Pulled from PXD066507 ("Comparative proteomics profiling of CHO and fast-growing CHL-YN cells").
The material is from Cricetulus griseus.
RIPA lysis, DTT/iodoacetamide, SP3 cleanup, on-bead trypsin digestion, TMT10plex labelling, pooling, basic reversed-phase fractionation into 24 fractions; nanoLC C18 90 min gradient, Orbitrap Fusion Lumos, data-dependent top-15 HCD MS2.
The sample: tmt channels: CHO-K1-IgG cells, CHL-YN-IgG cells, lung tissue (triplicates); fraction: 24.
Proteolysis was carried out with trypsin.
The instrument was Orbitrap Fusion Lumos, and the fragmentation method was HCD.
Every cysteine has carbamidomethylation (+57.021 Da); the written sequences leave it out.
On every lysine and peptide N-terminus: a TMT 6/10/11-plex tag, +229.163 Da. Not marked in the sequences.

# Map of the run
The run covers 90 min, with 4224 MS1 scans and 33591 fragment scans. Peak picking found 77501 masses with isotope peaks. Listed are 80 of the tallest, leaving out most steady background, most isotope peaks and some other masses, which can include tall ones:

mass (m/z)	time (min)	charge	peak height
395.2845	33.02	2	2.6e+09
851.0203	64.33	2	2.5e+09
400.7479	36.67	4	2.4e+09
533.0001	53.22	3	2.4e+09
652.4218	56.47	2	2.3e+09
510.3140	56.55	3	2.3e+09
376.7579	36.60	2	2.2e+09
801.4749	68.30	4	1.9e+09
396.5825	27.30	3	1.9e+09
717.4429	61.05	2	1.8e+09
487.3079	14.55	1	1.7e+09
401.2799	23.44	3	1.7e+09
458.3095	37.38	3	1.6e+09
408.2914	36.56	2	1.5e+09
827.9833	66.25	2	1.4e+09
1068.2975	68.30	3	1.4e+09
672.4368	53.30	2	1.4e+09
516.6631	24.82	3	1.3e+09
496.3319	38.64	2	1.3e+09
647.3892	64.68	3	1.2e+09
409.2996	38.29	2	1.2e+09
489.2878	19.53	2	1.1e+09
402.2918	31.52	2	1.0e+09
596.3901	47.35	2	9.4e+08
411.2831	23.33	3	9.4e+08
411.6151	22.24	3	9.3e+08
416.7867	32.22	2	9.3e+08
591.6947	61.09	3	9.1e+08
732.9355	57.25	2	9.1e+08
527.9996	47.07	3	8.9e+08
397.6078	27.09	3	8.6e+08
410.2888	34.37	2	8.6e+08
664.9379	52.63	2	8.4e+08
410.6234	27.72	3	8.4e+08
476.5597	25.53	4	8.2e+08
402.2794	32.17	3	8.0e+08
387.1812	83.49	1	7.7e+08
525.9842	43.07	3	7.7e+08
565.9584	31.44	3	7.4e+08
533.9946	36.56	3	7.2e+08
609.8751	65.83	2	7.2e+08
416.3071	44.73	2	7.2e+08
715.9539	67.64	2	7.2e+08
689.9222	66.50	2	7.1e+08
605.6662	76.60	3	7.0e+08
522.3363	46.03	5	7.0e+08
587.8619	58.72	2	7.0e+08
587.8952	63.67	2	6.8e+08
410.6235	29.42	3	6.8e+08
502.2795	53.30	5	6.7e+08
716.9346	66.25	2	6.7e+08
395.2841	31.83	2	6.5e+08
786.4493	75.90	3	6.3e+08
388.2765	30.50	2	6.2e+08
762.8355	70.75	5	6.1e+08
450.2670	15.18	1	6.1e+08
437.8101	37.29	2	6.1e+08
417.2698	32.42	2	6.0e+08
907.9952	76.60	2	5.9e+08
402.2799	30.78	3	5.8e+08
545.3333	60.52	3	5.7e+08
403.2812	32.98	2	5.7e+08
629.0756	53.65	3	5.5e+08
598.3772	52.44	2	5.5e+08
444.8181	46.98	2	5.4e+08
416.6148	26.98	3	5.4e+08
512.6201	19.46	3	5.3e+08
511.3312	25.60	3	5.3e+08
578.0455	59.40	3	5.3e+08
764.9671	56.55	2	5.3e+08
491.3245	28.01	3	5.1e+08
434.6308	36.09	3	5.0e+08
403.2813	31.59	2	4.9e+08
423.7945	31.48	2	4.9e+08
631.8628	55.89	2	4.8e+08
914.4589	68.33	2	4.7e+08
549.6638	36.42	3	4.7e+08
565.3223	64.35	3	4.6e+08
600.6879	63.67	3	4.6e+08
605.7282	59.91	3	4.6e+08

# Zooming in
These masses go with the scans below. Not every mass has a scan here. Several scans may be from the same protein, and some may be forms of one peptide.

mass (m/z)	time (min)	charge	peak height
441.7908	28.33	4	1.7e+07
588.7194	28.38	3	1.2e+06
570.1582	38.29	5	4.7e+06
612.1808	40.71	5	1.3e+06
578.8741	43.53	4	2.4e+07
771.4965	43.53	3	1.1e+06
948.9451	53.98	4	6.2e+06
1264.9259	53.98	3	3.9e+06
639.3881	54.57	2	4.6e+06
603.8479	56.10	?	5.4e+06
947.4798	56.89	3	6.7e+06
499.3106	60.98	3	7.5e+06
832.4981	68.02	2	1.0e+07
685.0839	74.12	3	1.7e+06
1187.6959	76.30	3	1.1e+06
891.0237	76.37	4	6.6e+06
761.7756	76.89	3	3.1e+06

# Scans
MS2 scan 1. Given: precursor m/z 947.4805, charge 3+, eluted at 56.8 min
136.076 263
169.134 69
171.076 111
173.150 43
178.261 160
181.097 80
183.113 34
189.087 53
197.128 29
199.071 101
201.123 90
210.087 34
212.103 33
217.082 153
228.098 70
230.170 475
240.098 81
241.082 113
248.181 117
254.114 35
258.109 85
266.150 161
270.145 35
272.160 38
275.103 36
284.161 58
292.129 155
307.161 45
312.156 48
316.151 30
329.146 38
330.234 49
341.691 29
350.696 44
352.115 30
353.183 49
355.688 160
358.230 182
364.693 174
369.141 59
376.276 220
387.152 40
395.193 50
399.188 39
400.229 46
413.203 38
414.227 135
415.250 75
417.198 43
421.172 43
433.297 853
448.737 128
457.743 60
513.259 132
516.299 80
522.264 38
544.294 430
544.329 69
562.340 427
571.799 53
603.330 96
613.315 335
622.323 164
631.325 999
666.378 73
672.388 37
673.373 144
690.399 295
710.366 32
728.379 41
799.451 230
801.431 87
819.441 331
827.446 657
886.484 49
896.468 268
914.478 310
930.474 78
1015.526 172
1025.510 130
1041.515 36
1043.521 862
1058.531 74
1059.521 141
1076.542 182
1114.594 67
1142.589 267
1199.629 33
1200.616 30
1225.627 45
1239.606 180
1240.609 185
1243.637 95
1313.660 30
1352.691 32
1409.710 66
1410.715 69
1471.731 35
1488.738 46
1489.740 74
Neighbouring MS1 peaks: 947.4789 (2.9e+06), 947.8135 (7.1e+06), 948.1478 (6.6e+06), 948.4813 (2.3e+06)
Candidate sequences:
  QGESPVSEVTSTGLYQEEQEGK	confident, 99%
Protein: Microtubule-associated protein 1B isoform X2 (Map1b, A0A9J7GQS9)
Identified fragments:
- Imm-Y, 136.076
- int. PV-CO, 169.134
- int. TS-H2O, 171.076
- int. VT-H2O, 183.113
- int. TS, 189.087
- int. PV, 197.128
- int. ES-H2O, 199.071
- int. VT, 201.123
- int. ES, 217.082
- cleaved tag, 230.170
- int. QE-H2O, 240.098
- int. QE, 258.109
- int. SPV-H2O, 266.150
- int. TGL, 272.160
- int. SPV, 284.161
- int. YQ, 292.129
- int. VSE, 316.151
- a1, 330.234
- b1, 358.230
- int. QEE-H2O, 369.141
- y1, 376.276
- int. QEE, 387.152
- int. ESPV, 413.203
- b2, 415.250
- int. SEVT, 417.198
- int. YQE, 421.172
- y2, 433.297
- a3, 516.299
- b3, 544.294
- y3-H2O, 544.329
- y3, 562.340
- a4, 603.330
- b4-H2O, 613.315
- b4, 631.325
- y4-H2O, 672.388
- y4-NH3, 673.373
- y4, 690.399
- b5-H2O, 710.366
- b5, 728.379
- a6, 799.451
- y5-H2O, 801.431
- y5, 819.441
- b6, 827.446
- a7, 886.484
- b7-H2O, 896.468
- b7, 914.478
- y6-H2O, 930.474
- a8, 1015.526
- b8-H2O, 1025.510
- b8, 1043.521
- y7-H2O, 1058.531
- y7-NH3, 1059.521
- y7, 1076.542
- a9, 1114.594
- b9, 1142.589
- b10-H2O, 1225.627
- y8, 1239.606
- y8 13C, 1240.609
- b10, 1243.637
- y9, 1352.691
- y10, 1409.710
- y10 13C, 1410.715
- b13, 1488.738
- b13 13C, 1489.740

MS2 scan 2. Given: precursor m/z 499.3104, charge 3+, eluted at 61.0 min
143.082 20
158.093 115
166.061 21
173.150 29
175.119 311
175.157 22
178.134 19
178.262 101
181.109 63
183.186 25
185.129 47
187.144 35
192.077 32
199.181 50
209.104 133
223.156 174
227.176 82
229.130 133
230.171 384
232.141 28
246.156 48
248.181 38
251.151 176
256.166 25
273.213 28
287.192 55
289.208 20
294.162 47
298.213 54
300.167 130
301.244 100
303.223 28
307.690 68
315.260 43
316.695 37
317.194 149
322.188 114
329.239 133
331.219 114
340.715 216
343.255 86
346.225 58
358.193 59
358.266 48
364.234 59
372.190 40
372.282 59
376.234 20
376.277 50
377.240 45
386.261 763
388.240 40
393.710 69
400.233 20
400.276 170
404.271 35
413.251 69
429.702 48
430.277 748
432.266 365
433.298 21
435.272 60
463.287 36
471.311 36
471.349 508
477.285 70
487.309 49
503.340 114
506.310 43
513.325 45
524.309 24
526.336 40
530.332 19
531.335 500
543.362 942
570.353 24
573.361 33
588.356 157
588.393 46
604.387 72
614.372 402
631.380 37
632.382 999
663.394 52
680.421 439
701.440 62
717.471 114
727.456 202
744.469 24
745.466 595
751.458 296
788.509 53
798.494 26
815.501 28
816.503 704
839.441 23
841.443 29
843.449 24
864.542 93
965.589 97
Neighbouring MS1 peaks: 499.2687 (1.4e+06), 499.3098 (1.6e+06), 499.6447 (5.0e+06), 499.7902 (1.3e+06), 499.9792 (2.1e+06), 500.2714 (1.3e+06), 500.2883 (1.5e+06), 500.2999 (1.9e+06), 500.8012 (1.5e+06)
Candidate sequences:
  TTVTLAHLLAAR	confident, 99%
Protein: LOW QUALITY PROTEIN: protein FAM98B isoform X2 (Fam98b, A0A9J7JLZ0)
Identified fragments:
- int. AA, 143.082
- y1-NH3, 158.093
- y1, 175.119
- int. AH-CO, 181.109
- int. LA, 185.129
- int. LL-CO, 199.181
- int. AH, 209.104
- int. HL-CO, 223.156
- int. LL, 227.176
- y2-NH3, 229.130
- cleaved tag, 230.171
- y2, 246.156
- int. HL, 251.151
- int. LAA, 256.166
- int. LLA, 298.213
- y3-NH3, 300.167
- a1, 303.223
- y3, 317.194
- int. LAH, 322.188
- b1, 331.219
- y6^2+, 340.715
- int. HLL, 364.234
- y7^2+, 376.234
- a2, 404.271
- y4-NH3, 413.251
- y4, 430.277
- b2, 432.266
- int. LAHL, 435.272
- b7^2+, 477.285
- a3, 503.340
- b3-H2O, 513.325
- y5-NH3, 526.336
- b3, 531.335
- y5, 543.362
- a4, 604.387
- b4-H2O, 614.372
- b4, 632.382
- y6-NH3, 663.394
- y6, 680.421
- a5, 717.471
- b5-H2O, 727.456
- b5, 745.466
- y7, 751.458
- a6, 788.509
- b6-H2O, 798.494
- b6, 816.503
- y8, 864.542
- y9, 965.589

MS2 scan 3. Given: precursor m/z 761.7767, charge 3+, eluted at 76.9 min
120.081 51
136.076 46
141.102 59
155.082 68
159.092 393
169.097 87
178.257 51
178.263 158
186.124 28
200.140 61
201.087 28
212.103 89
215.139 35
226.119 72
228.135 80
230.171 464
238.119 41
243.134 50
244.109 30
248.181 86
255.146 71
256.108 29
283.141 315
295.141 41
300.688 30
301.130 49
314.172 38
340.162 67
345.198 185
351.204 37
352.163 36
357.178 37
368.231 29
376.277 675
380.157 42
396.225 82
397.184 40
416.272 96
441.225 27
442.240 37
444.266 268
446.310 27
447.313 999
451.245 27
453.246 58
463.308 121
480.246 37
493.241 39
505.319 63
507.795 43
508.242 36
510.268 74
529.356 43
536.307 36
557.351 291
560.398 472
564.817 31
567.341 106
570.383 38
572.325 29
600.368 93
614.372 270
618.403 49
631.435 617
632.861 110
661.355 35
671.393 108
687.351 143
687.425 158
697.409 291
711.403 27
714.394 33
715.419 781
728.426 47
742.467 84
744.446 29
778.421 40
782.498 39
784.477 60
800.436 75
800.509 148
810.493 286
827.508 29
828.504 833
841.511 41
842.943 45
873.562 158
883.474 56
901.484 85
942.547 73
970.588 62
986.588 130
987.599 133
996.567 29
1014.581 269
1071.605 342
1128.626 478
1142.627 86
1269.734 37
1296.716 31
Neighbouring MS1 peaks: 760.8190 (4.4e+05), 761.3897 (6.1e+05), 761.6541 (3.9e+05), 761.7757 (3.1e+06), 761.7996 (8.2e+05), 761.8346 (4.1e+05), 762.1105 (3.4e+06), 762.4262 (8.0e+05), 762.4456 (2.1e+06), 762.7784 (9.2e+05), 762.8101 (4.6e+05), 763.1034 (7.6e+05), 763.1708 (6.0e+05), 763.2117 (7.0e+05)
Candidate sequences:
  DVLGTLWGGPANLEAIAK	confident, 99%
Protein: Ethylmalonyl-CoA decarboxylase (Echdc1, A0A9J7JDF5)
Identified fragments:
- int. PA-CO, 141.102
- int. GP, 155.082
- Imm-W, 159.092
- int. PA, 169.097
- int. NL-CO, 200.140
- int. EA, 201.087
- int. GGP, 212.103
- int. TL, 215.139
- int. GPA, 226.119
- int. NL, 228.135
- cleaved tag, 230.171
- int. LE, 243.134
- int. WG, 244.109
- int. PAN, 283.141
- int. WGG, 301.130
- int. LEA, 314.172
- int. GPAN, 340.162
- b1, 345.198
- int. NLE, 357.178
- y1, 376.277
- int. PANL, 396.225
- a2, 416.272
- b2, 444.266
- y2, 447.313
- a3, 529.356
- b3, 557.351
- y3, 560.398
- b4, 614.372
- y4, 631.435
- a5, 687.425
- b5-H2O, 697.409
- b5, 715.419
- y5-H2O, 742.467
- a6, 800.509
- b6-H2O, 810.493
- b6, 828.504
- y6, 873.562
- a7, 986.588
- y7, 987.599
- b7-H2O, 996.567
- b7, 1014.581
- b8, 1071.605
- b9, 1128.626
- y11, 1269.734
- b11, 1296.716

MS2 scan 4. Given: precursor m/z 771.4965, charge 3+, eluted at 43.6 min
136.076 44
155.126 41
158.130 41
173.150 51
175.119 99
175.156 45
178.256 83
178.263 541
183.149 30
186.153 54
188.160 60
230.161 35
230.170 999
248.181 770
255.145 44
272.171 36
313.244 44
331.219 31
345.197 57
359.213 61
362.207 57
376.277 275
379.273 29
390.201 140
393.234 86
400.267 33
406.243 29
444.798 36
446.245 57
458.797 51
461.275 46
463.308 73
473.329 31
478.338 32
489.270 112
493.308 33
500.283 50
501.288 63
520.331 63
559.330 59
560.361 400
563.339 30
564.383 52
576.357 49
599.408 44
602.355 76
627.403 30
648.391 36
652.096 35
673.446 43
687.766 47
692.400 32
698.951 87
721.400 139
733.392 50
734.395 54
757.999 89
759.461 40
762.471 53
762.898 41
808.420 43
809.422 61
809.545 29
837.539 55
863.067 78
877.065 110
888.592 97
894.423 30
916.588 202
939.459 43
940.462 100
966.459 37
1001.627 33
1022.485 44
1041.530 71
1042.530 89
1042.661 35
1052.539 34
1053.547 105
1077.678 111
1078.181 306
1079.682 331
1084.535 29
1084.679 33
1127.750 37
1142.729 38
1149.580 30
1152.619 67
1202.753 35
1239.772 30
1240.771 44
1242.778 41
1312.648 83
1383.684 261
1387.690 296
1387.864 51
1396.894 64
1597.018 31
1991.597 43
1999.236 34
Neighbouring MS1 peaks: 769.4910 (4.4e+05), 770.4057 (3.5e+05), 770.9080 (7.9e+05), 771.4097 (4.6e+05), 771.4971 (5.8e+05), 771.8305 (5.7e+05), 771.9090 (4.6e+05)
Candidate sequences:
  ESLKPATKPLPSK	confident, 99%
Protein: Microtubule-associated protein 1B isoform X2 (Map1b, A0A9J7GQS9)
Identified fragments:
- cleaved tag, 230.170
- y3-NH3^2+, 272.171
- a1, 331.219
- b1, 359.213
- y1, 376.277
- b2, 446.245
- b4^2+, 458.797
- y2, 463.308
- b3, 559.330
- y3, 560.361
- y6^2+, 564.383
- y12^3+, 652.096
- y4, 673.446
- y9^2+, 698.951
- b10^2+, 877.065
- a4, 888.592
- b4, 916.588
- b6, 1084.679
- y6, 1127.750
- y9, 1396.894

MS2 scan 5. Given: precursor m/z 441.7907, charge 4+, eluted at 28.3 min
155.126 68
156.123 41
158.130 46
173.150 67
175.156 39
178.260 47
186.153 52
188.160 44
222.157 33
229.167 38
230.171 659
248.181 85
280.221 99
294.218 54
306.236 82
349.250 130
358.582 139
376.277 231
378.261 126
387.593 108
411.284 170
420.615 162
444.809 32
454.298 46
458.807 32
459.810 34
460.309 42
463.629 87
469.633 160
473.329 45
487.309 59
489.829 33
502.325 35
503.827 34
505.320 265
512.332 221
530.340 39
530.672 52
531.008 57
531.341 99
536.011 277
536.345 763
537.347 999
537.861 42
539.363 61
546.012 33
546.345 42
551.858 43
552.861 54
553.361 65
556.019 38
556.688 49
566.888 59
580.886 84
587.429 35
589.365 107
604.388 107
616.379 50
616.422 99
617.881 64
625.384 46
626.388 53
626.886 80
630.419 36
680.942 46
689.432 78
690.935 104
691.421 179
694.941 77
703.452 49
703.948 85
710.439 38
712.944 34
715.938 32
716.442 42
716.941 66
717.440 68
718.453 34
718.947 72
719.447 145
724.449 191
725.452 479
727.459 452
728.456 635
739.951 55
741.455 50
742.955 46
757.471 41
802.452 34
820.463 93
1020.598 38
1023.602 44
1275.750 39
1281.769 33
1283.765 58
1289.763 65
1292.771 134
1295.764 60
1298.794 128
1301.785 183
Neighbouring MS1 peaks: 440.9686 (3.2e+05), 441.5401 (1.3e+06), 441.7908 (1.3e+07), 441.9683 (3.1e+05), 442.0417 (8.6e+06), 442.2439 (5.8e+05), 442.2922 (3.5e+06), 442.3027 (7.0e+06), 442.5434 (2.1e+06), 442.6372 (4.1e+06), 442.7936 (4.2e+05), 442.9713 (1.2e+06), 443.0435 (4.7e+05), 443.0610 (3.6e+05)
Candidate sequences:
  KKESVEK	confident, 99%
Protein: Microtubule-associated protein 1B isoform X2 (Map1b, A0A9J7GQS9)
Identified fragments:
- cleaved tag, 230.171
- b1^2+, 294.218
- b3^3+, 358.582
- y1, 376.277
- b4^3+, 387.593
- b5^3+, 420.615
- b6^3+, 463.629
- y2-H2O, 487.309
- y2, 505.320
- b4^2+, 580.886
- b1, 587.429
- y6^2+, 589.365
- y3, 604.388
- b5^2+, 630.419
- y4, 691.421
- b6^2+, 694.941
- y5-H2O, 802.452
- y5, 820.463

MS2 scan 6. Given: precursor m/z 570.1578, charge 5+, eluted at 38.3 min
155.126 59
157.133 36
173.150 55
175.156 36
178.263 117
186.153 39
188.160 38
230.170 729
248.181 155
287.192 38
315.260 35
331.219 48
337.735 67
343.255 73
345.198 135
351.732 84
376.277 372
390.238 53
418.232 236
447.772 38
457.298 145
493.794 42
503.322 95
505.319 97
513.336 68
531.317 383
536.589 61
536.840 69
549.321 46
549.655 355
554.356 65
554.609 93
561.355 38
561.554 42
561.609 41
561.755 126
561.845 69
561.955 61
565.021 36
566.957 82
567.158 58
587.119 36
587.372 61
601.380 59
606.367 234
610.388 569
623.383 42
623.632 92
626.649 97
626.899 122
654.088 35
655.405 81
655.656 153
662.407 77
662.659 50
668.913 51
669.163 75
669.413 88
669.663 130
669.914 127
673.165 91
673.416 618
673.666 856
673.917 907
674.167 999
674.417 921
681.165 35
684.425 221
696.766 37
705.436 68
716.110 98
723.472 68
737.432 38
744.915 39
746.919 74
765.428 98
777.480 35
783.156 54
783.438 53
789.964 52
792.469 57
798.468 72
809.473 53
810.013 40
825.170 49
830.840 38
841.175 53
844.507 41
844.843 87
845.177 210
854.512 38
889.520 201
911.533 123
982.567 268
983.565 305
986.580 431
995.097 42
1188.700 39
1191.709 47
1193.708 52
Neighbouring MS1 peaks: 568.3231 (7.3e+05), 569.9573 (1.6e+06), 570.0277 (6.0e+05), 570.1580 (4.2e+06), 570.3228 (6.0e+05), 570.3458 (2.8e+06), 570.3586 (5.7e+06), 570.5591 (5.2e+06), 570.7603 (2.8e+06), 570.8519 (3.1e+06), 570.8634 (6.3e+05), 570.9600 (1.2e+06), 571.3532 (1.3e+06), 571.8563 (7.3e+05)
Candidate sequences:
  DKPIKTETKPSVTEK	confident, 99%
Protein: Microtubule-associated protein 1B isoform X2 (Map1b, A0A9J7GQS9)
Identified fragments:
- cleaved tag, 230.170
- b1, 345.198
- b2^2+, 351.732
- y1, 376.277
- y2, 505.319
- y3, 606.367
- y8^2+, 674.417
- y4, 705.436
- y5, 792.469
- y6, 889.520

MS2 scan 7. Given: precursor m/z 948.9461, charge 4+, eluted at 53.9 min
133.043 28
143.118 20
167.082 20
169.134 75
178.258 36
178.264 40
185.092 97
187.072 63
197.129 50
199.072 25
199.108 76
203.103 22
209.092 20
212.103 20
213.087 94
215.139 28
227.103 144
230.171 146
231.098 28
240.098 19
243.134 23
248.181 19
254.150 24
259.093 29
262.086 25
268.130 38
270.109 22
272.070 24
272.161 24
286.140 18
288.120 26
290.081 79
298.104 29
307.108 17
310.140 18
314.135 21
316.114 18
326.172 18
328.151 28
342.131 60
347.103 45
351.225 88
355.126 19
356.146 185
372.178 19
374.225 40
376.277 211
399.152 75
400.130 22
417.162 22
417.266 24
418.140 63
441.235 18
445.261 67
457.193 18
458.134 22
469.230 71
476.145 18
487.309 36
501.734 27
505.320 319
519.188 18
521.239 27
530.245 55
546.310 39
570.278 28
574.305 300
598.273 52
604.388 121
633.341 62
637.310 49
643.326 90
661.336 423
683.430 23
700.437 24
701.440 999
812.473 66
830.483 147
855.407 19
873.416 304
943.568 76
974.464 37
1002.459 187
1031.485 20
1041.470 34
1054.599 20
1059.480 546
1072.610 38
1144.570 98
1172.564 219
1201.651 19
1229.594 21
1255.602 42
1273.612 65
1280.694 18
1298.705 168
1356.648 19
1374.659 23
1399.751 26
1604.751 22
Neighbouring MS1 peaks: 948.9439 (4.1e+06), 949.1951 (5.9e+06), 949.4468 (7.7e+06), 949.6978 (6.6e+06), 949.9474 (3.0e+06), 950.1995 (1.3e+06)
Candidate sequences:
  GSAESPDEGITTTEGEGECEQTPEELEPVEK	confident, 99%
Protein: Microtubule-associated protein 1B isoform X2 (Map1b, A0A9J7GQS9)
Identified fragments:
- Imm-C(cam), 133.043
- int. SP-H2O, 167.082
- int. PV-CO, 169.134
- int. SP, 185.092
- int. EG, 187.072
- int. PV, 197.129
- int. TP, 199.108
- int. TT, 203.103
- int. PE-H2O, 209.092
- int. PD, 213.087
- int. IT, 215.139
- int. PE, 227.103
- cleaved tag, 230.171
- int. TE, 231.098
- int. EL, 243.134
- int. GIT-H2O, 254.150
- int. EE, 259.093
- int. EC-CO, 262.086
- int. SAE-H2O, 270.109
- int. EC-H2O, 272.070
- int. GIT, 272.161
- int. SAE, 288.120
- int. EC, 290.081
- int. EGE-H2O, 298.104
- int. TPE-H2O, 310.140
- int. ESP, 314.135
- int. EGE, 316.114
- int. EPV, 326.172
- int. TPE, 328.151
- int. PDE, 342.131
- int. GEC, 347.103
- y4^2+, 351.225
- int. PEE, 356.146
- int. EEL, 372.178
- b2, 374.225
- y1, 376.277
- int. PDEG, 399.152
- int. CEQ-H2O, 400.130
- int. TEGE, 417.162
- a3, 417.266
- int. CEQ, 418.140
- b3, 445.261
- int. TPEE, 457.193
- int. PEEL, 469.230
- int. EGEC, 476.145
- y2-H2O, 487.309
- y2, 505.320
- int. CEQT, 519.188
- a4, 546.310
- b4, 574.305
- int. PEELE, 598.273
- y3, 604.388
- a5, 633.341
- b5-H2O, 643.326
- b5, 661.336
- y4-H2O, 683.430
- y4, 701.440
- y5-H2O, 812.473
- y5, 830.483
- b7-H2O, 855.407
- b7, 873.416
- y6, 943.568
- a8, 974.464
- b8, 1002.459
- a9, 1031.485
- b9-H2O, 1041.470
- y7-H2O, 1054.599
- b9, 1059.480
- y7, 1072.610
- a10, 1144.570
- b10, 1172.564
- y8, 1201.651
- b11-H2O, 1255.602
- b11, 1273.612
- y9-H2O, 1280.694
- y9, 1298.705
- b12-H2O, 1356.648
- b12, 1374.659
- y10, 1399.751
- b14, 1604.751

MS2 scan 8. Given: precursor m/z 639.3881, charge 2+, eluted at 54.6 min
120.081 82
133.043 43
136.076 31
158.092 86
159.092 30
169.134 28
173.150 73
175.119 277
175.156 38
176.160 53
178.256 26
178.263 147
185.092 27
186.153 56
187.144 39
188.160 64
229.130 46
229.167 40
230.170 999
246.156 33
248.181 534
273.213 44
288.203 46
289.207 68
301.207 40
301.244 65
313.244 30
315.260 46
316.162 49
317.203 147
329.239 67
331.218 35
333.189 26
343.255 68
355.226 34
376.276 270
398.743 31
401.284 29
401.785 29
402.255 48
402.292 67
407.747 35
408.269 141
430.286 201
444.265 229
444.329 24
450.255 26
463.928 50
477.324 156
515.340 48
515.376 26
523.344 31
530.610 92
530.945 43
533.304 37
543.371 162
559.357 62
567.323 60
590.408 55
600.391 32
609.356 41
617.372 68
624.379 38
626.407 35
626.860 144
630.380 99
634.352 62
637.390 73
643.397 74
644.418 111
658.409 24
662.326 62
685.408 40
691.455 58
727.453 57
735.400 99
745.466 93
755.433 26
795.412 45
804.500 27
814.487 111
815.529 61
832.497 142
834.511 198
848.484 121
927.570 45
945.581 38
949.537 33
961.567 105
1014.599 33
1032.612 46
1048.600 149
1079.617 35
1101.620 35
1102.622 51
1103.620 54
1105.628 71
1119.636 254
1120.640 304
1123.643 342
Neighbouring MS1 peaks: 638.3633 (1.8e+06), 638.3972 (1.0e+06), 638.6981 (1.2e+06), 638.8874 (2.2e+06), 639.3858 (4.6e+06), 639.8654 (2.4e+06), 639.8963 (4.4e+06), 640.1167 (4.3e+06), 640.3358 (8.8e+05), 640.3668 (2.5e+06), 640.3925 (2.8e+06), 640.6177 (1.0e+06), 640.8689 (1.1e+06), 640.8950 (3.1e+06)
Candidate sequences:
  SLLTTSLSAR	confident, 99%
Protein: Ethylmalonyl-CoA decarboxylase (Echdc1, A0A9J7JDF5)
Identified fragments:
- y1-NH3, 158.092
- y1, 175.119
- y2-NH3, 229.130
- cleaved tag, 230.170
- y2, 246.156
- a1, 289.207
- y3-NH3, 316.162
- b1, 317.203
- y3, 333.189
- a2, 402.292
- b2, 430.286
- a3, 515.376
- y5, 533.304
- b3, 543.371
- b4-H2O, 626.407
- precursor-H2O^2+, 630.380
- y6, 634.352
- b4, 644.418
- b5-H2O, 727.453
- y7, 735.400
- b5, 745.466
- a6, 804.500
- b6-H2O, 814.487
- b6, 832.497
- y8, 848.484
- b7-H2O, 927.570
- b7, 945.581
- y9, 961.567
- b8-H2O, 1014.599
- b8, 1032.612

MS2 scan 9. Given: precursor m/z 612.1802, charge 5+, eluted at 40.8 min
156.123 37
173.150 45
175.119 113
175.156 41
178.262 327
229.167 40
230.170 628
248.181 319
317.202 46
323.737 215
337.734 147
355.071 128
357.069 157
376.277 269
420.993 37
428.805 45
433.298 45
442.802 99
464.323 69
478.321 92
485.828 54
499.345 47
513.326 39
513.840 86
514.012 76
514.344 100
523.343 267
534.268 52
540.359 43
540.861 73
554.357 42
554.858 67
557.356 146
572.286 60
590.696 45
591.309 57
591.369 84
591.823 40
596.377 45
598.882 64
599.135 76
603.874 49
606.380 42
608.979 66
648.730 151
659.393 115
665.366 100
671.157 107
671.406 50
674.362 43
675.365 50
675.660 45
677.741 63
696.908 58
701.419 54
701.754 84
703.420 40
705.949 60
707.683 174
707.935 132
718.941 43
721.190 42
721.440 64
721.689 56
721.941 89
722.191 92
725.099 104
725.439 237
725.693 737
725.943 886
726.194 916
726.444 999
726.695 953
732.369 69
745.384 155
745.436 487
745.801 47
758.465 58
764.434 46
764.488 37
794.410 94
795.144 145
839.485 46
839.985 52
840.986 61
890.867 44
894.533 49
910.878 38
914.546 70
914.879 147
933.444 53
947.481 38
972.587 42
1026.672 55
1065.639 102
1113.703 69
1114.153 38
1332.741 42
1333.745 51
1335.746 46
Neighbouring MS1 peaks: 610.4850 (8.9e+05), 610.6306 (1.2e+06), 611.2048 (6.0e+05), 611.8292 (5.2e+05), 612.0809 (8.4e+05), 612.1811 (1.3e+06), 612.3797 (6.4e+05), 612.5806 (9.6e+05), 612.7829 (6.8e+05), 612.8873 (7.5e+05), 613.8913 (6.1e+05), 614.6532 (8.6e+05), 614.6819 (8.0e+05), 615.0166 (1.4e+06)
Candidate sequences:
  SKPLAASPKPGALKESSDK	confident, 99%
Protein: Microtubule-associated protein 1B isoform X2 (Map1b, A0A9J7GQS9)
Identified fragments:
- cleaved tag, 230.170
- b1, 317.202
- b2^2+, 337.734
- y1, 376.277
- b4^2+, 442.802
- b5^2+, 478.321
- b6^2+, 513.840
- b6^2+ 13C, 514.344
- b9^3+, 523.343
- b7^2+, 557.356
- y12^3+, 648.730
- y8-H2O^2+, 659.393
- y4, 665.366
- y13^3+, 677.741
- y9^2+, 696.908
- y14^3+, 701.419
- y14^3+ 13C, 701.754
- y15^3+, 725.099
- y15^3+ 13C, 725.439
- y10^2+, 745.436
- y5, 794.410
- y17^3+, 795.144
- b18^3+, 894.533
- y12^2+, 972.587
- b6, 1026.672
- b7, 1113.703

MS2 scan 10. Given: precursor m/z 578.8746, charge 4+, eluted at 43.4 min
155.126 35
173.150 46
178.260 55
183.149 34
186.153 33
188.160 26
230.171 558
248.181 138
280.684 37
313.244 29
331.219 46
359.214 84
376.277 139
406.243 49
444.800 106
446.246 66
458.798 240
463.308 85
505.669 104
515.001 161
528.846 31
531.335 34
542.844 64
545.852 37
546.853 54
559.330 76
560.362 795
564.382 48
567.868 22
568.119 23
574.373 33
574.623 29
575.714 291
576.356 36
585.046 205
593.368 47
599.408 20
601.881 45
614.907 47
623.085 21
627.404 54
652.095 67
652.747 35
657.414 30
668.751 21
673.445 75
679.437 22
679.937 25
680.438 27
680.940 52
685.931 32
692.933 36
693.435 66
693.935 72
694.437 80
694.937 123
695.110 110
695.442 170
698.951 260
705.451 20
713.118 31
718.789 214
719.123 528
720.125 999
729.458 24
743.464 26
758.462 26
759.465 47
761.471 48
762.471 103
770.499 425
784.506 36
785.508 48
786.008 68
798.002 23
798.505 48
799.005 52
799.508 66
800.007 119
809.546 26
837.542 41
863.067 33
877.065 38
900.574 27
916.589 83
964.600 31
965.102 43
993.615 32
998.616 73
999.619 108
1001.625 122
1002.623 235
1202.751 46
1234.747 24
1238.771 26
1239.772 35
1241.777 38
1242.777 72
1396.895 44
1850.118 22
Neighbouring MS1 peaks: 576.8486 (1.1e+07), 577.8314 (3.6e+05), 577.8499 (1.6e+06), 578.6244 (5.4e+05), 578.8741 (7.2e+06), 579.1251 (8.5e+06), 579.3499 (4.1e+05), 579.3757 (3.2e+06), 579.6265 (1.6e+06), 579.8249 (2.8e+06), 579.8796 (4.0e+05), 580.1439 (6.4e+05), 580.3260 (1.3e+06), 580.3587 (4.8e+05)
The same neutral mass as scan 4, in a different charge state and at about the same time. Recurring here: scan 4's y1, y2, y3, y4, y6^2+, y9, y9^2+ and y12^3+.
Candidate sequences:
  ESLKPATKPLPSK	confident, 99%
Protein: Microtubule-associated protein 1B isoform X2 (Map1b, A0A9J7GQS9)
Identified fragments:
- cleaved tag, 230.171
- y3^2+, 280.684
- a1, 331.219
- b1, 359.214
- y1, 376.277
- b2, 446.246
- b4^2+, 458.798
- y2, 463.308
- b8^3+, 515.001
- a3, 531.335
- b6^2+, 542.844
- b3, 559.330
- y3, 560.362
- y6^2+, 564.382
- precursor-H2O^4+, 574.373
- precursor-NH3^4+, 574.623
- b10^3+, 585.046
- b7^2+, 593.368
- y7^2+, 614.907
- y11^3+, 623.085
- int. KPAT, 627.404
- y12^3+, 652.095
- y4, 673.445
- y9^2+, 698.951
- y5, 770.499
- int. PATKPL, 837.542
- b10^2+, 877.065
- b4, 916.589
- y9, 1396.895

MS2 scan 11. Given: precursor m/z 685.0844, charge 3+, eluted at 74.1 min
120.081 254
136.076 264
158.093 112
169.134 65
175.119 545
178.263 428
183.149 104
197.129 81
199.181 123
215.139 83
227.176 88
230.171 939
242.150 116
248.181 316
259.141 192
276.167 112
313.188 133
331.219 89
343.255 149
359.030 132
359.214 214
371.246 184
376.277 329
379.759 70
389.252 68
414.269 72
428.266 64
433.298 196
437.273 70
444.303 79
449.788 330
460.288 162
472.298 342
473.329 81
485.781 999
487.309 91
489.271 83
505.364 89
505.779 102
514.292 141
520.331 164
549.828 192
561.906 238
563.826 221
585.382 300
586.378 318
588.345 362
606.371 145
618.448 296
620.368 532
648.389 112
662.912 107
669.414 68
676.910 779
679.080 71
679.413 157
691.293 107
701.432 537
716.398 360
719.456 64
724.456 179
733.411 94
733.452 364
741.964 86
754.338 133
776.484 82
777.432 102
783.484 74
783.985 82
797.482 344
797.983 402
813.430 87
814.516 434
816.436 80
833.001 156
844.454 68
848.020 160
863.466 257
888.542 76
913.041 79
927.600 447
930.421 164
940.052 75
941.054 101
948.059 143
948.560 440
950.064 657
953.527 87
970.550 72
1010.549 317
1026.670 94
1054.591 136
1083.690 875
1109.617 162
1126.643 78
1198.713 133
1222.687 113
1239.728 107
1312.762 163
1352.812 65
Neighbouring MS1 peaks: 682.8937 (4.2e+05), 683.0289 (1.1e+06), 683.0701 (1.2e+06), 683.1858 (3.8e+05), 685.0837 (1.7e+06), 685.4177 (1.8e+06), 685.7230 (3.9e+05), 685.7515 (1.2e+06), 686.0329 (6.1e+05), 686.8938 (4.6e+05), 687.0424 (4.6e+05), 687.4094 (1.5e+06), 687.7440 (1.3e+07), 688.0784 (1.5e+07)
Candidate sequences:
  EIIRNDGVLLLQALTR	confident, 99%
Protein: General vesicular transport factor p115 (Uso1, A0A9J7F096)
Identified fragments:
- y1-NH3, 158.093
- y1, 175.119
- int. LT-H2O, 197.129
- int. II-CO, 199.181
- int. LT, 215.139
- int. II, 227.176
- cleaved tag, 230.171
- int. LQ, 242.150
- y2-NH3, 259.141
- y2, 276.167
- int. LQA, 313.188
- a1, 331.219
- b1, 359.214
- b4^2+, 371.246
- y3, 389.252
- b5^2+, 428.266
- a2, 444.303
- y4, 460.288
- b2, 472.298
- b6^2+, 485.781
- b7-NH3^2+, 505.779
- b7^2+, 514.292
- b8^2+, 563.826
- b3, 585.382
- y5, 588.345
- b9^2+, 620.368
- b10^2+, 676.910
- precursor-H2O^3+, 679.080
- precursor-NH3^3+, 679.413
- y6, 701.432
- b4-NH3, 724.456
- b11^2+, 733.452
- b12^2+, 797.482
- b12^2+ 13C, 797.983
- y7, 814.516
- b13^2+, 833.001
- y15^2+, 848.020
- y8, 927.600
- b6-NH3, 953.527
- b6, 970.550
- b7-NH3, 1010.549
- y9, 1026.670
- y10, 1083.690
- b8-NH3, 1109.617
- b8, 1126.643
- y11, 1198.713
- b9, 1239.728
- y12, 1312.762
- b10, 1352.812

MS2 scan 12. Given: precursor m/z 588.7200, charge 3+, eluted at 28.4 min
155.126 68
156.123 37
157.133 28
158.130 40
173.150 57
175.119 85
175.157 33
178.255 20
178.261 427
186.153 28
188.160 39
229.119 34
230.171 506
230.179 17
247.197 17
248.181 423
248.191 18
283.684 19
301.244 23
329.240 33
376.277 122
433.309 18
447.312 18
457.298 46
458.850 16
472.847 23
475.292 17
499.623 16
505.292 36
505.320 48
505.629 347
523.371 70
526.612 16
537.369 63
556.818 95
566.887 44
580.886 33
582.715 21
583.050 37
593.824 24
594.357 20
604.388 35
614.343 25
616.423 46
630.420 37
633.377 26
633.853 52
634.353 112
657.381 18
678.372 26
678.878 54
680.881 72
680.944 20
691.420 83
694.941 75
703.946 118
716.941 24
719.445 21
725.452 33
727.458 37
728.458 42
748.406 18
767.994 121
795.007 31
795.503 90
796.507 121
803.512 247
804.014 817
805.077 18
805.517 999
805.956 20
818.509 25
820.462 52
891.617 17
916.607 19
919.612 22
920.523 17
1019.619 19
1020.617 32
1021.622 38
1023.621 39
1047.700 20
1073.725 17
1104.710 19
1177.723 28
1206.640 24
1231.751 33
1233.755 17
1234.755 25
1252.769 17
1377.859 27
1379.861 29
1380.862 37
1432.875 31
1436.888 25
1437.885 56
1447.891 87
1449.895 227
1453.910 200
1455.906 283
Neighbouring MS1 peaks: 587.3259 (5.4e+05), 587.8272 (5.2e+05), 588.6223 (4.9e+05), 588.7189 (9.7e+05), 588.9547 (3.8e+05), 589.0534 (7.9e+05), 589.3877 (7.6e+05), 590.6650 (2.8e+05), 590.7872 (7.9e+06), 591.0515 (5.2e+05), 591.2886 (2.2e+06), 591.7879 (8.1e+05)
The same neutral mass as scan 5, in a different charge state and at about the same time. The peaks in common include that scan's b4^2+, b5^2+, b6^2+, y1, y2, y3, y4 and y5.
Candidate sequences:
  KKESVEK	probable, 90%
Protein: Microtubule-associated protein 1B isoform X2 (Map1b, A0A9J7GQS9)
Identified fragments:
- cleaved tag, 230.171
- y1, 376.277
- b2^2+, 472.847
- y2, 505.320
- b3^2+, 537.369
- b4^2+, 580.886
- precursor-H2O^3+, 582.715
- precursor-NH3^3+, 583.050
- y3, 604.388
- b5^2+, 630.420
- y4, 691.420
- b6^2+, 694.941
- y5, 820.462
- b3, 1073.725
- y6, 1177.723

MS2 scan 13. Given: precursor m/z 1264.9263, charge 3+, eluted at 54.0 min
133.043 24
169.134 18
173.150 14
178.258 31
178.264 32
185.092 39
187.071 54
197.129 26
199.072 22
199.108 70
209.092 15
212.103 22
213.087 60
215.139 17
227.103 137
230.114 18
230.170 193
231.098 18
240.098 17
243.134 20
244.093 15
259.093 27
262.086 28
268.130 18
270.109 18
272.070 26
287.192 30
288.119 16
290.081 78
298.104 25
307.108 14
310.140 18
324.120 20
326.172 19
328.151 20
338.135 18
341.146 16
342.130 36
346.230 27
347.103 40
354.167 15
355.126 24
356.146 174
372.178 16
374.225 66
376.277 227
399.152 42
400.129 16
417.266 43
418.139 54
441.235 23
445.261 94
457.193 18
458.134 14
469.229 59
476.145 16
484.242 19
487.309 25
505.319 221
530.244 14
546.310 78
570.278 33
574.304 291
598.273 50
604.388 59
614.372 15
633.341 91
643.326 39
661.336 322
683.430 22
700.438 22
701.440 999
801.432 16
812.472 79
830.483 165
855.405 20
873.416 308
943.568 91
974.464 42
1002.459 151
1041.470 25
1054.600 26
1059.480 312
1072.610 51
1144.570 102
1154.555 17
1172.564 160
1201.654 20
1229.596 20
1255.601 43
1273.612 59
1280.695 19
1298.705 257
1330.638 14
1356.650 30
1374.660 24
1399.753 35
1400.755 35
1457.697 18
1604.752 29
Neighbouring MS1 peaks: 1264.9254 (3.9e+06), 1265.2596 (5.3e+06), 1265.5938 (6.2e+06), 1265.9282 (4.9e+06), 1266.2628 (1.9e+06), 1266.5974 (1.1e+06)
Same neutral mass as scan 7, in a different charge state and at about the same time. Recurring here: that scan's y3, y4, y5, y6, y7, y8, y9 and y10.
Candidate sequences:
  GSAESPDEGITTTEGEGECEQTPEELEPVEK	confident, 99%
Protein: Microtubule-associated protein 1B isoform X2 (Map1b, A0A9J7GQS9)
Identified fragments:
- Imm-C(cam), 133.043
- int. PV-CO, 169.134
- int. SP, 185.092
- int. EG, 187.071
- int. PV, 197.129
- int. TP, 199.108
- int. PE-H2O, 209.092
- int. QT-H2O, 212.103
- int. PD, 213.087
- int. IT, 215.139
- int. PE, 227.103
- int. QT, 230.114
- cleaved tag, 230.170
- int. TE, 231.098
- int. EL, 243.134
- int. GEG, 244.093
- int. EE, 259.093
- int. EC-CO, 262.086
- int. SAE-H2O, 270.109
- int. EC-H2O, 272.070
- b1, 287.192
- int. SAE, 288.119
- int. EC, 290.081
- int. TPE-H2O, 310.140
- int. PDE-H2O, 324.120
- int. EPV, 326.172
- int. TPE, 328.151
- int. PEE-H2O, 338.135
- int. PDE, 342.130
- a2, 346.230
- int. GEC, 347.103
- int. EEL-H2O, 354.167
- int. PEE, 356.146
- int. EEL, 372.178
- b2, 374.225
- y1, 376.277
- int. PDEG, 399.152
- int. CEQ-H2O, 400.129
- a3, 417.266
- int. CEQ, 418.139
- b3, 445.261
- int. TPEE, 457.193
- int. PEEL, 469.229
- int. EGEC, 476.145
- y2-H2O, 487.309
- y2, 505.319
- a4, 546.310
- b4, 574.304
- int. PEELE, 598.273
- y3, 604.388
- a5, 633.341
- b5-H2O, 643.326
- b5, 661.336
- y4-H2O, 683.430
- y4, 701.440
- y5-H2O, 812.472
- y5, 830.483
- b7-H2O, 855.405
- b7, 873.416
- y6, 943.568
- a8, 974.464
- b8, 1002.459
- b9-H2O, 1041.470
- y7-H2O, 1054.600
- b9, 1059.480
- y7, 1072.610
- a10, 1144.570
- b10-H2O, 1154.555
- b10, 1172.564
- y8, 1201.654
- b11-H2O, 1255.601
- b11, 1273.612
- y9-H2O, 1280.695
- y9, 1298.705
- b12-H2O, 1356.650
- b12, 1374.660
- y10, 1399.753
- y10 13C, 1400.755
- b13-H2O, 1457.697
- b14, 1604.752

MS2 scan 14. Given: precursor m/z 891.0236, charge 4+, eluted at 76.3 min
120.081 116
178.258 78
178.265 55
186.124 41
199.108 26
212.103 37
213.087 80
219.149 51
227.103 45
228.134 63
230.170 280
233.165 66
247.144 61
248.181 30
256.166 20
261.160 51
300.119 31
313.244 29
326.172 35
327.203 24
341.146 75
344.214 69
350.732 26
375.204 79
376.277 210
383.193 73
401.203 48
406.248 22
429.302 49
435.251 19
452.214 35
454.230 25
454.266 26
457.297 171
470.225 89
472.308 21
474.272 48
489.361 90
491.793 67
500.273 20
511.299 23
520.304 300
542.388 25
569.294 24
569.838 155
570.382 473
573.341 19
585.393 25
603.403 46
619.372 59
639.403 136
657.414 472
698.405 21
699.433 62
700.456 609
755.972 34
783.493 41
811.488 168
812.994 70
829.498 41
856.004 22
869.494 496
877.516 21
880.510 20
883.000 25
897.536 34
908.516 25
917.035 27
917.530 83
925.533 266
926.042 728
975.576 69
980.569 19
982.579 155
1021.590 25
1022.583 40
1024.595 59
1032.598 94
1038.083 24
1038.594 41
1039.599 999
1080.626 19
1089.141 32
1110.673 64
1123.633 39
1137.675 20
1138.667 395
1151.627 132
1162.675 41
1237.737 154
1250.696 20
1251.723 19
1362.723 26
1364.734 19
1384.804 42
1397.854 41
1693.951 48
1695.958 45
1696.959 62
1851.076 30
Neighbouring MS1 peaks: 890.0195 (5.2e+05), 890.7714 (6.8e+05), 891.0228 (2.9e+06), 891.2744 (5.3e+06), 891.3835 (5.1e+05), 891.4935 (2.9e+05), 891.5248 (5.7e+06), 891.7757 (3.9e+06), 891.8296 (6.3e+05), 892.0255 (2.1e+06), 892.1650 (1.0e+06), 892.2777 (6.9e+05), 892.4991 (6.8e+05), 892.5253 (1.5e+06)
Candidate sequences:
  NLISPDLGVVFLNVPENLKNPEPNIK	confident, 99%
Protein: Microtubule-associated protein 1B isoform X2 (Map1b, A0A9J7GQS9)
Identified fragments:
- Imm-F, 120.081
- int. PE-CO, 199.108
- int. NP, 212.103
- int. PD, 213.087
- int. VF-CO, 219.149
- int. PE, 227.103
- int. LN, 228.134
- cleaved tag, 230.170
- int. FL-CO, 233.165
- int. VF, 247.144
- int. GVV, 256.166
- int. FL, 261.160
- int. SPD, 300.119
- int. PDL, 326.172
- int. LNV, 327.203
- int. PEN, 341.146
- b1, 344.214
- y4^2+, 350.732
- int. FLN, 375.204
- y1, 376.277
- int. PDLG, 383.193
- y5-H2O^2+, 406.248
- a2, 429.302
- int. PENL, 454.230
- b2, 457.297
- int. KN, 472.308
- int. VFLN, 474.272
- y2, 489.361
- a3, 542.388
- b3, 570.382
- y3-H2O, 585.393
- y3, 603.403
- b4-H2O, 639.403
- b4, 657.414
- int. KNPE, 698.405
- y8^2+, 699.433
- y4, 700.456
- y9^2+, 755.972
- y5-H2O, 811.488
- y10^2+, 812.994
- y5, 829.498
- b6, 869.494
- y11^2+, 877.516
- y12-H2O^2+, 917.035
- y12-NH3^2+, 917.530
- int. PENLKN, 925.533
- y12^2+, 926.042
- y13^2+, 975.576
- b7, 982.579
- b8-H2O, 1021.590
- y14^2+, 1032.598
- b8, 1039.599
- y15-NH3^2+, 1080.626
- y15^2+, 1089.141
- a9, 1110.673
- b9, 1138.667
- y16^2+, 1162.675
- b10, 1237.737
- b11, 1384.804
- y8, 1397.854
- y12, 1851.076

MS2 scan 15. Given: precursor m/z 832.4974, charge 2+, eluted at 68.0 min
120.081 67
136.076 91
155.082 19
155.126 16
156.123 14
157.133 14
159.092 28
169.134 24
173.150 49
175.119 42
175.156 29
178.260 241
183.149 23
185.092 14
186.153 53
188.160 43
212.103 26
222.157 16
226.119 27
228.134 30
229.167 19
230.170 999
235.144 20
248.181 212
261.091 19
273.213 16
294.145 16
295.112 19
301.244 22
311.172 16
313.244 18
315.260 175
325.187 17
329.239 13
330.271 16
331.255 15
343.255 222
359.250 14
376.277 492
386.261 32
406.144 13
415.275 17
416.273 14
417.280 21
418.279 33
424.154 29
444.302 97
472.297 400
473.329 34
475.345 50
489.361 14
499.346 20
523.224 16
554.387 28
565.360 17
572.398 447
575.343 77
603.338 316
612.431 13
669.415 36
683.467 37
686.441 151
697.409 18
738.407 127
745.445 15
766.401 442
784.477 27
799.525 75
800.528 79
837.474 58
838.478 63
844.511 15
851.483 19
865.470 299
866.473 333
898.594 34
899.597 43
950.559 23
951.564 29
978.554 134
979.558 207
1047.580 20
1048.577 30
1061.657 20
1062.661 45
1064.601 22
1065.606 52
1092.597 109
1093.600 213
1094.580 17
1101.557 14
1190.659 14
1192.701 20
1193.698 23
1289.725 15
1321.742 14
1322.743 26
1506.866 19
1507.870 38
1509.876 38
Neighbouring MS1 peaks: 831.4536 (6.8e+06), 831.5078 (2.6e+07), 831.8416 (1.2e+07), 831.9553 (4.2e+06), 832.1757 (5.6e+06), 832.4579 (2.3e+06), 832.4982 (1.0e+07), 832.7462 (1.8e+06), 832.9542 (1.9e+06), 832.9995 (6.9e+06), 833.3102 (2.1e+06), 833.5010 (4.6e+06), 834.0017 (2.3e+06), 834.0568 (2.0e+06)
Candidate sequences:
  LEMYVLNPVK	confident, 99%
Protein: Microtubule-associated protein 1B isoform X2 (Map1b, A0A9J7GQS9)
Identified fragments:
- Imm-Y, 136.076
- int. NP, 212.103
- int. LN, 228.134
- cleaved tag, 230.170
- int. EM, 261.091
- int. MY, 295.112
- int. NPV, 311.172
- a1, 315.260
- int. LNP, 325.187
- b1, 343.255
- y1-NH3, 359.250
- y1, 376.277
- int. EMY-H2O, 406.144
- int. EMY, 424.154
- a2, 444.302
- b2, 472.297
- y2, 475.345
- int. EMYV, 523.224
- y3-H2O, 554.387
- y3, 572.398
- a3, 575.343
- b3, 603.338
- y4-NH3, 669.415
- y4, 686.441
- a4, 738.407
- b4, 766.401
- y5, 799.525
- a5, 837.474
- a5 13C, 838.478
- b5, 865.470
- y6, 898.594
- a6, 950.559
- b6, 978.554
- y7, 1061.657
- a7, 1064.601
- b7, 1092.597
- y8, 1192.701
- y8 13C, 1193.698
- y9, 1321.742

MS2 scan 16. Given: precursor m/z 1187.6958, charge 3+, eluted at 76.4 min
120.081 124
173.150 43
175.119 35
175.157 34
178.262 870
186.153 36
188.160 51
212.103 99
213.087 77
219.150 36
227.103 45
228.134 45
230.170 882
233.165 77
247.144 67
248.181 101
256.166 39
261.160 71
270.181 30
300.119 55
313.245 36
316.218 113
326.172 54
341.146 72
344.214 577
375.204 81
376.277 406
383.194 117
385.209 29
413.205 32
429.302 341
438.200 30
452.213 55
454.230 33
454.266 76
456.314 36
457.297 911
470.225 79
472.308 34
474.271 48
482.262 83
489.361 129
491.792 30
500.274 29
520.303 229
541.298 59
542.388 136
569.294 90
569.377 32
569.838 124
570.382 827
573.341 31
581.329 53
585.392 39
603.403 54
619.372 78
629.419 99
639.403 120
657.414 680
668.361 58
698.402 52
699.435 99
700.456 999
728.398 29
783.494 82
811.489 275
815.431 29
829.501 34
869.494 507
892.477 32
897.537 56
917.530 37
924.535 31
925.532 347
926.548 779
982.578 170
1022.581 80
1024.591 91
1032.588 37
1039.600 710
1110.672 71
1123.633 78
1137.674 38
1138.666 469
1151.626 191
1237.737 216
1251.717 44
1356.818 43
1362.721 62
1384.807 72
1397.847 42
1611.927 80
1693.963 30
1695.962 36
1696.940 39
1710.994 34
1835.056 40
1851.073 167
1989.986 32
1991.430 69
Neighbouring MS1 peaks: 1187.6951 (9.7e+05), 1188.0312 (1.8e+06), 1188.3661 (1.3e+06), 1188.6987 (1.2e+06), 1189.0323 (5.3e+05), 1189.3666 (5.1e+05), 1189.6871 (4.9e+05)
Same neutral mass as scan 14, at another charge and at about the same time. Recurring here: that scan's y2, y3, y4, y5, y8, y8^2+, y12 and y14^2+.
Candidate sequences:
  NLISPDLGVVFLNVPENLKNPEPNIK	confident, 99%
Protein: Microtubule-associated protein 1B isoform X2 (Map1b, A0A9J7GQS9)
Identified fragments:
- Imm-F, 120.081
- int. NP, 212.103
- int. PD, 213.087
- int. VF-CO, 219.150
- int. PE, 227.103
- int. LN, 228.134
- cleaved tag, 230.170
- int. FL-CO, 233.165
- int. VF, 247.144
- int. GVV, 256.166
- int. FL, 261.160
- int. LGV, 270.181
- int. SPD, 300.119
- a1, 316.218
- int. PDL, 326.172
- int. PEN, 341.146
- b1, 344.214
- int. FLN, 375.204
- y1, 376.277
- int. PDLG, 383.194
- int. DLGV, 385.209
- int. ISPD, 413.205
- a2, 429.302
- int. NPEP, 438.200
- int. PENL, 454.230
- b2, 457.297
- int. KN, 472.308
- int. VFLN, 474.271
- int. PDLGV, 482.262
- y2, 489.361
- a3, 542.388
- b3, 570.382
- int. PDLGVV, 581.329
- y3-H2O, 585.392
- y3, 603.403
- a4, 629.419
- b4-H2O, 639.403
- b4, 657.414
- int. KNPE, 698.402
- y8^2+, 699.435
- y4, 700.456
- y5-H2O, 811.489
- y5, 829.501
- b6, 869.494
- y12-NH3^2+, 917.530
- int. PENLKN, 925.532
- y6, 926.548
- b7, 982.578
- b8-NH3, 1022.581
- y14^2+, 1032.588
- b8, 1039.600
- a9, 1110.672
- b9, 1138.666
- b10, 1237.737
- a11, 1356.818
- b11, 1384.807
- y8, 1397.847
- b13, 1611.927
- b14-NH3, 1693.963
- b14, 1710.994
- y12, 1851.073

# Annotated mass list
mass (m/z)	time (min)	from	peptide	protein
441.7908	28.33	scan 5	KKESVEK	Map1b
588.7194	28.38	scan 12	KKESVEK	Map1b
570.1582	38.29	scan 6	DKPIKTETKPSVTEK	Map1b
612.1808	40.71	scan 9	SKPLAASPKPGALKESSDK	Map1b
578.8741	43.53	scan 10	ESLKPATKPLPSK	Map1b
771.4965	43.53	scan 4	ESLKPATKPLPSK	Map1b
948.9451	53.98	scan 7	GSAESPDEGITTTEGEGECEQTPEELEPVEK	Map1b
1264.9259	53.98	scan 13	GSAESPDEGITTTEGEGECEQTPEELEPVEK	Map1b
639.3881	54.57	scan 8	SLLTTSLSAR	Echdc1
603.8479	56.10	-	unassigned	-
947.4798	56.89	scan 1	QGESPVSEVTSTGLYQEEQEGK	Map1b
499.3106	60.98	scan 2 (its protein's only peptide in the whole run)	TTVTLAHLLAAR	Fam98b (rests on one peptide)
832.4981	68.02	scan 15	LEMYVLNPVK	Map1b
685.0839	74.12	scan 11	EIIRNDGVLLLQALTR	Uso1
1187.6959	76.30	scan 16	NLISPDLGVVFLNVPENLKNPEPNIK	Map1b
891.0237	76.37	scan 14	NLISPDLGVVFLNVPENLKNPEPNIK	Map1b
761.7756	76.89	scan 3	DVLGTLWGGPANLEAIAK	Echdc1

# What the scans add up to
- Scans 1, 4, 5, 6, 7, 9, 10, 12, 13, 14, 15 and 16: 8 peptides of Microtubule-associated protein 1B isoform X2 (Map1b, A0A9J7GQS9). These scans cover residues 385-410, 457-466, 580-592, 628-642, 923-953, 1471-1492, 2296-2314 and 2323-2329 of its 2499 residues.
- Scans 3 and 8: 2 peptides of Ethylmalonyl-CoA decarboxylase (Echdc1, A0A9J7JDF5). These scans cover residues 15-24 and 287-304 of its 310 residues.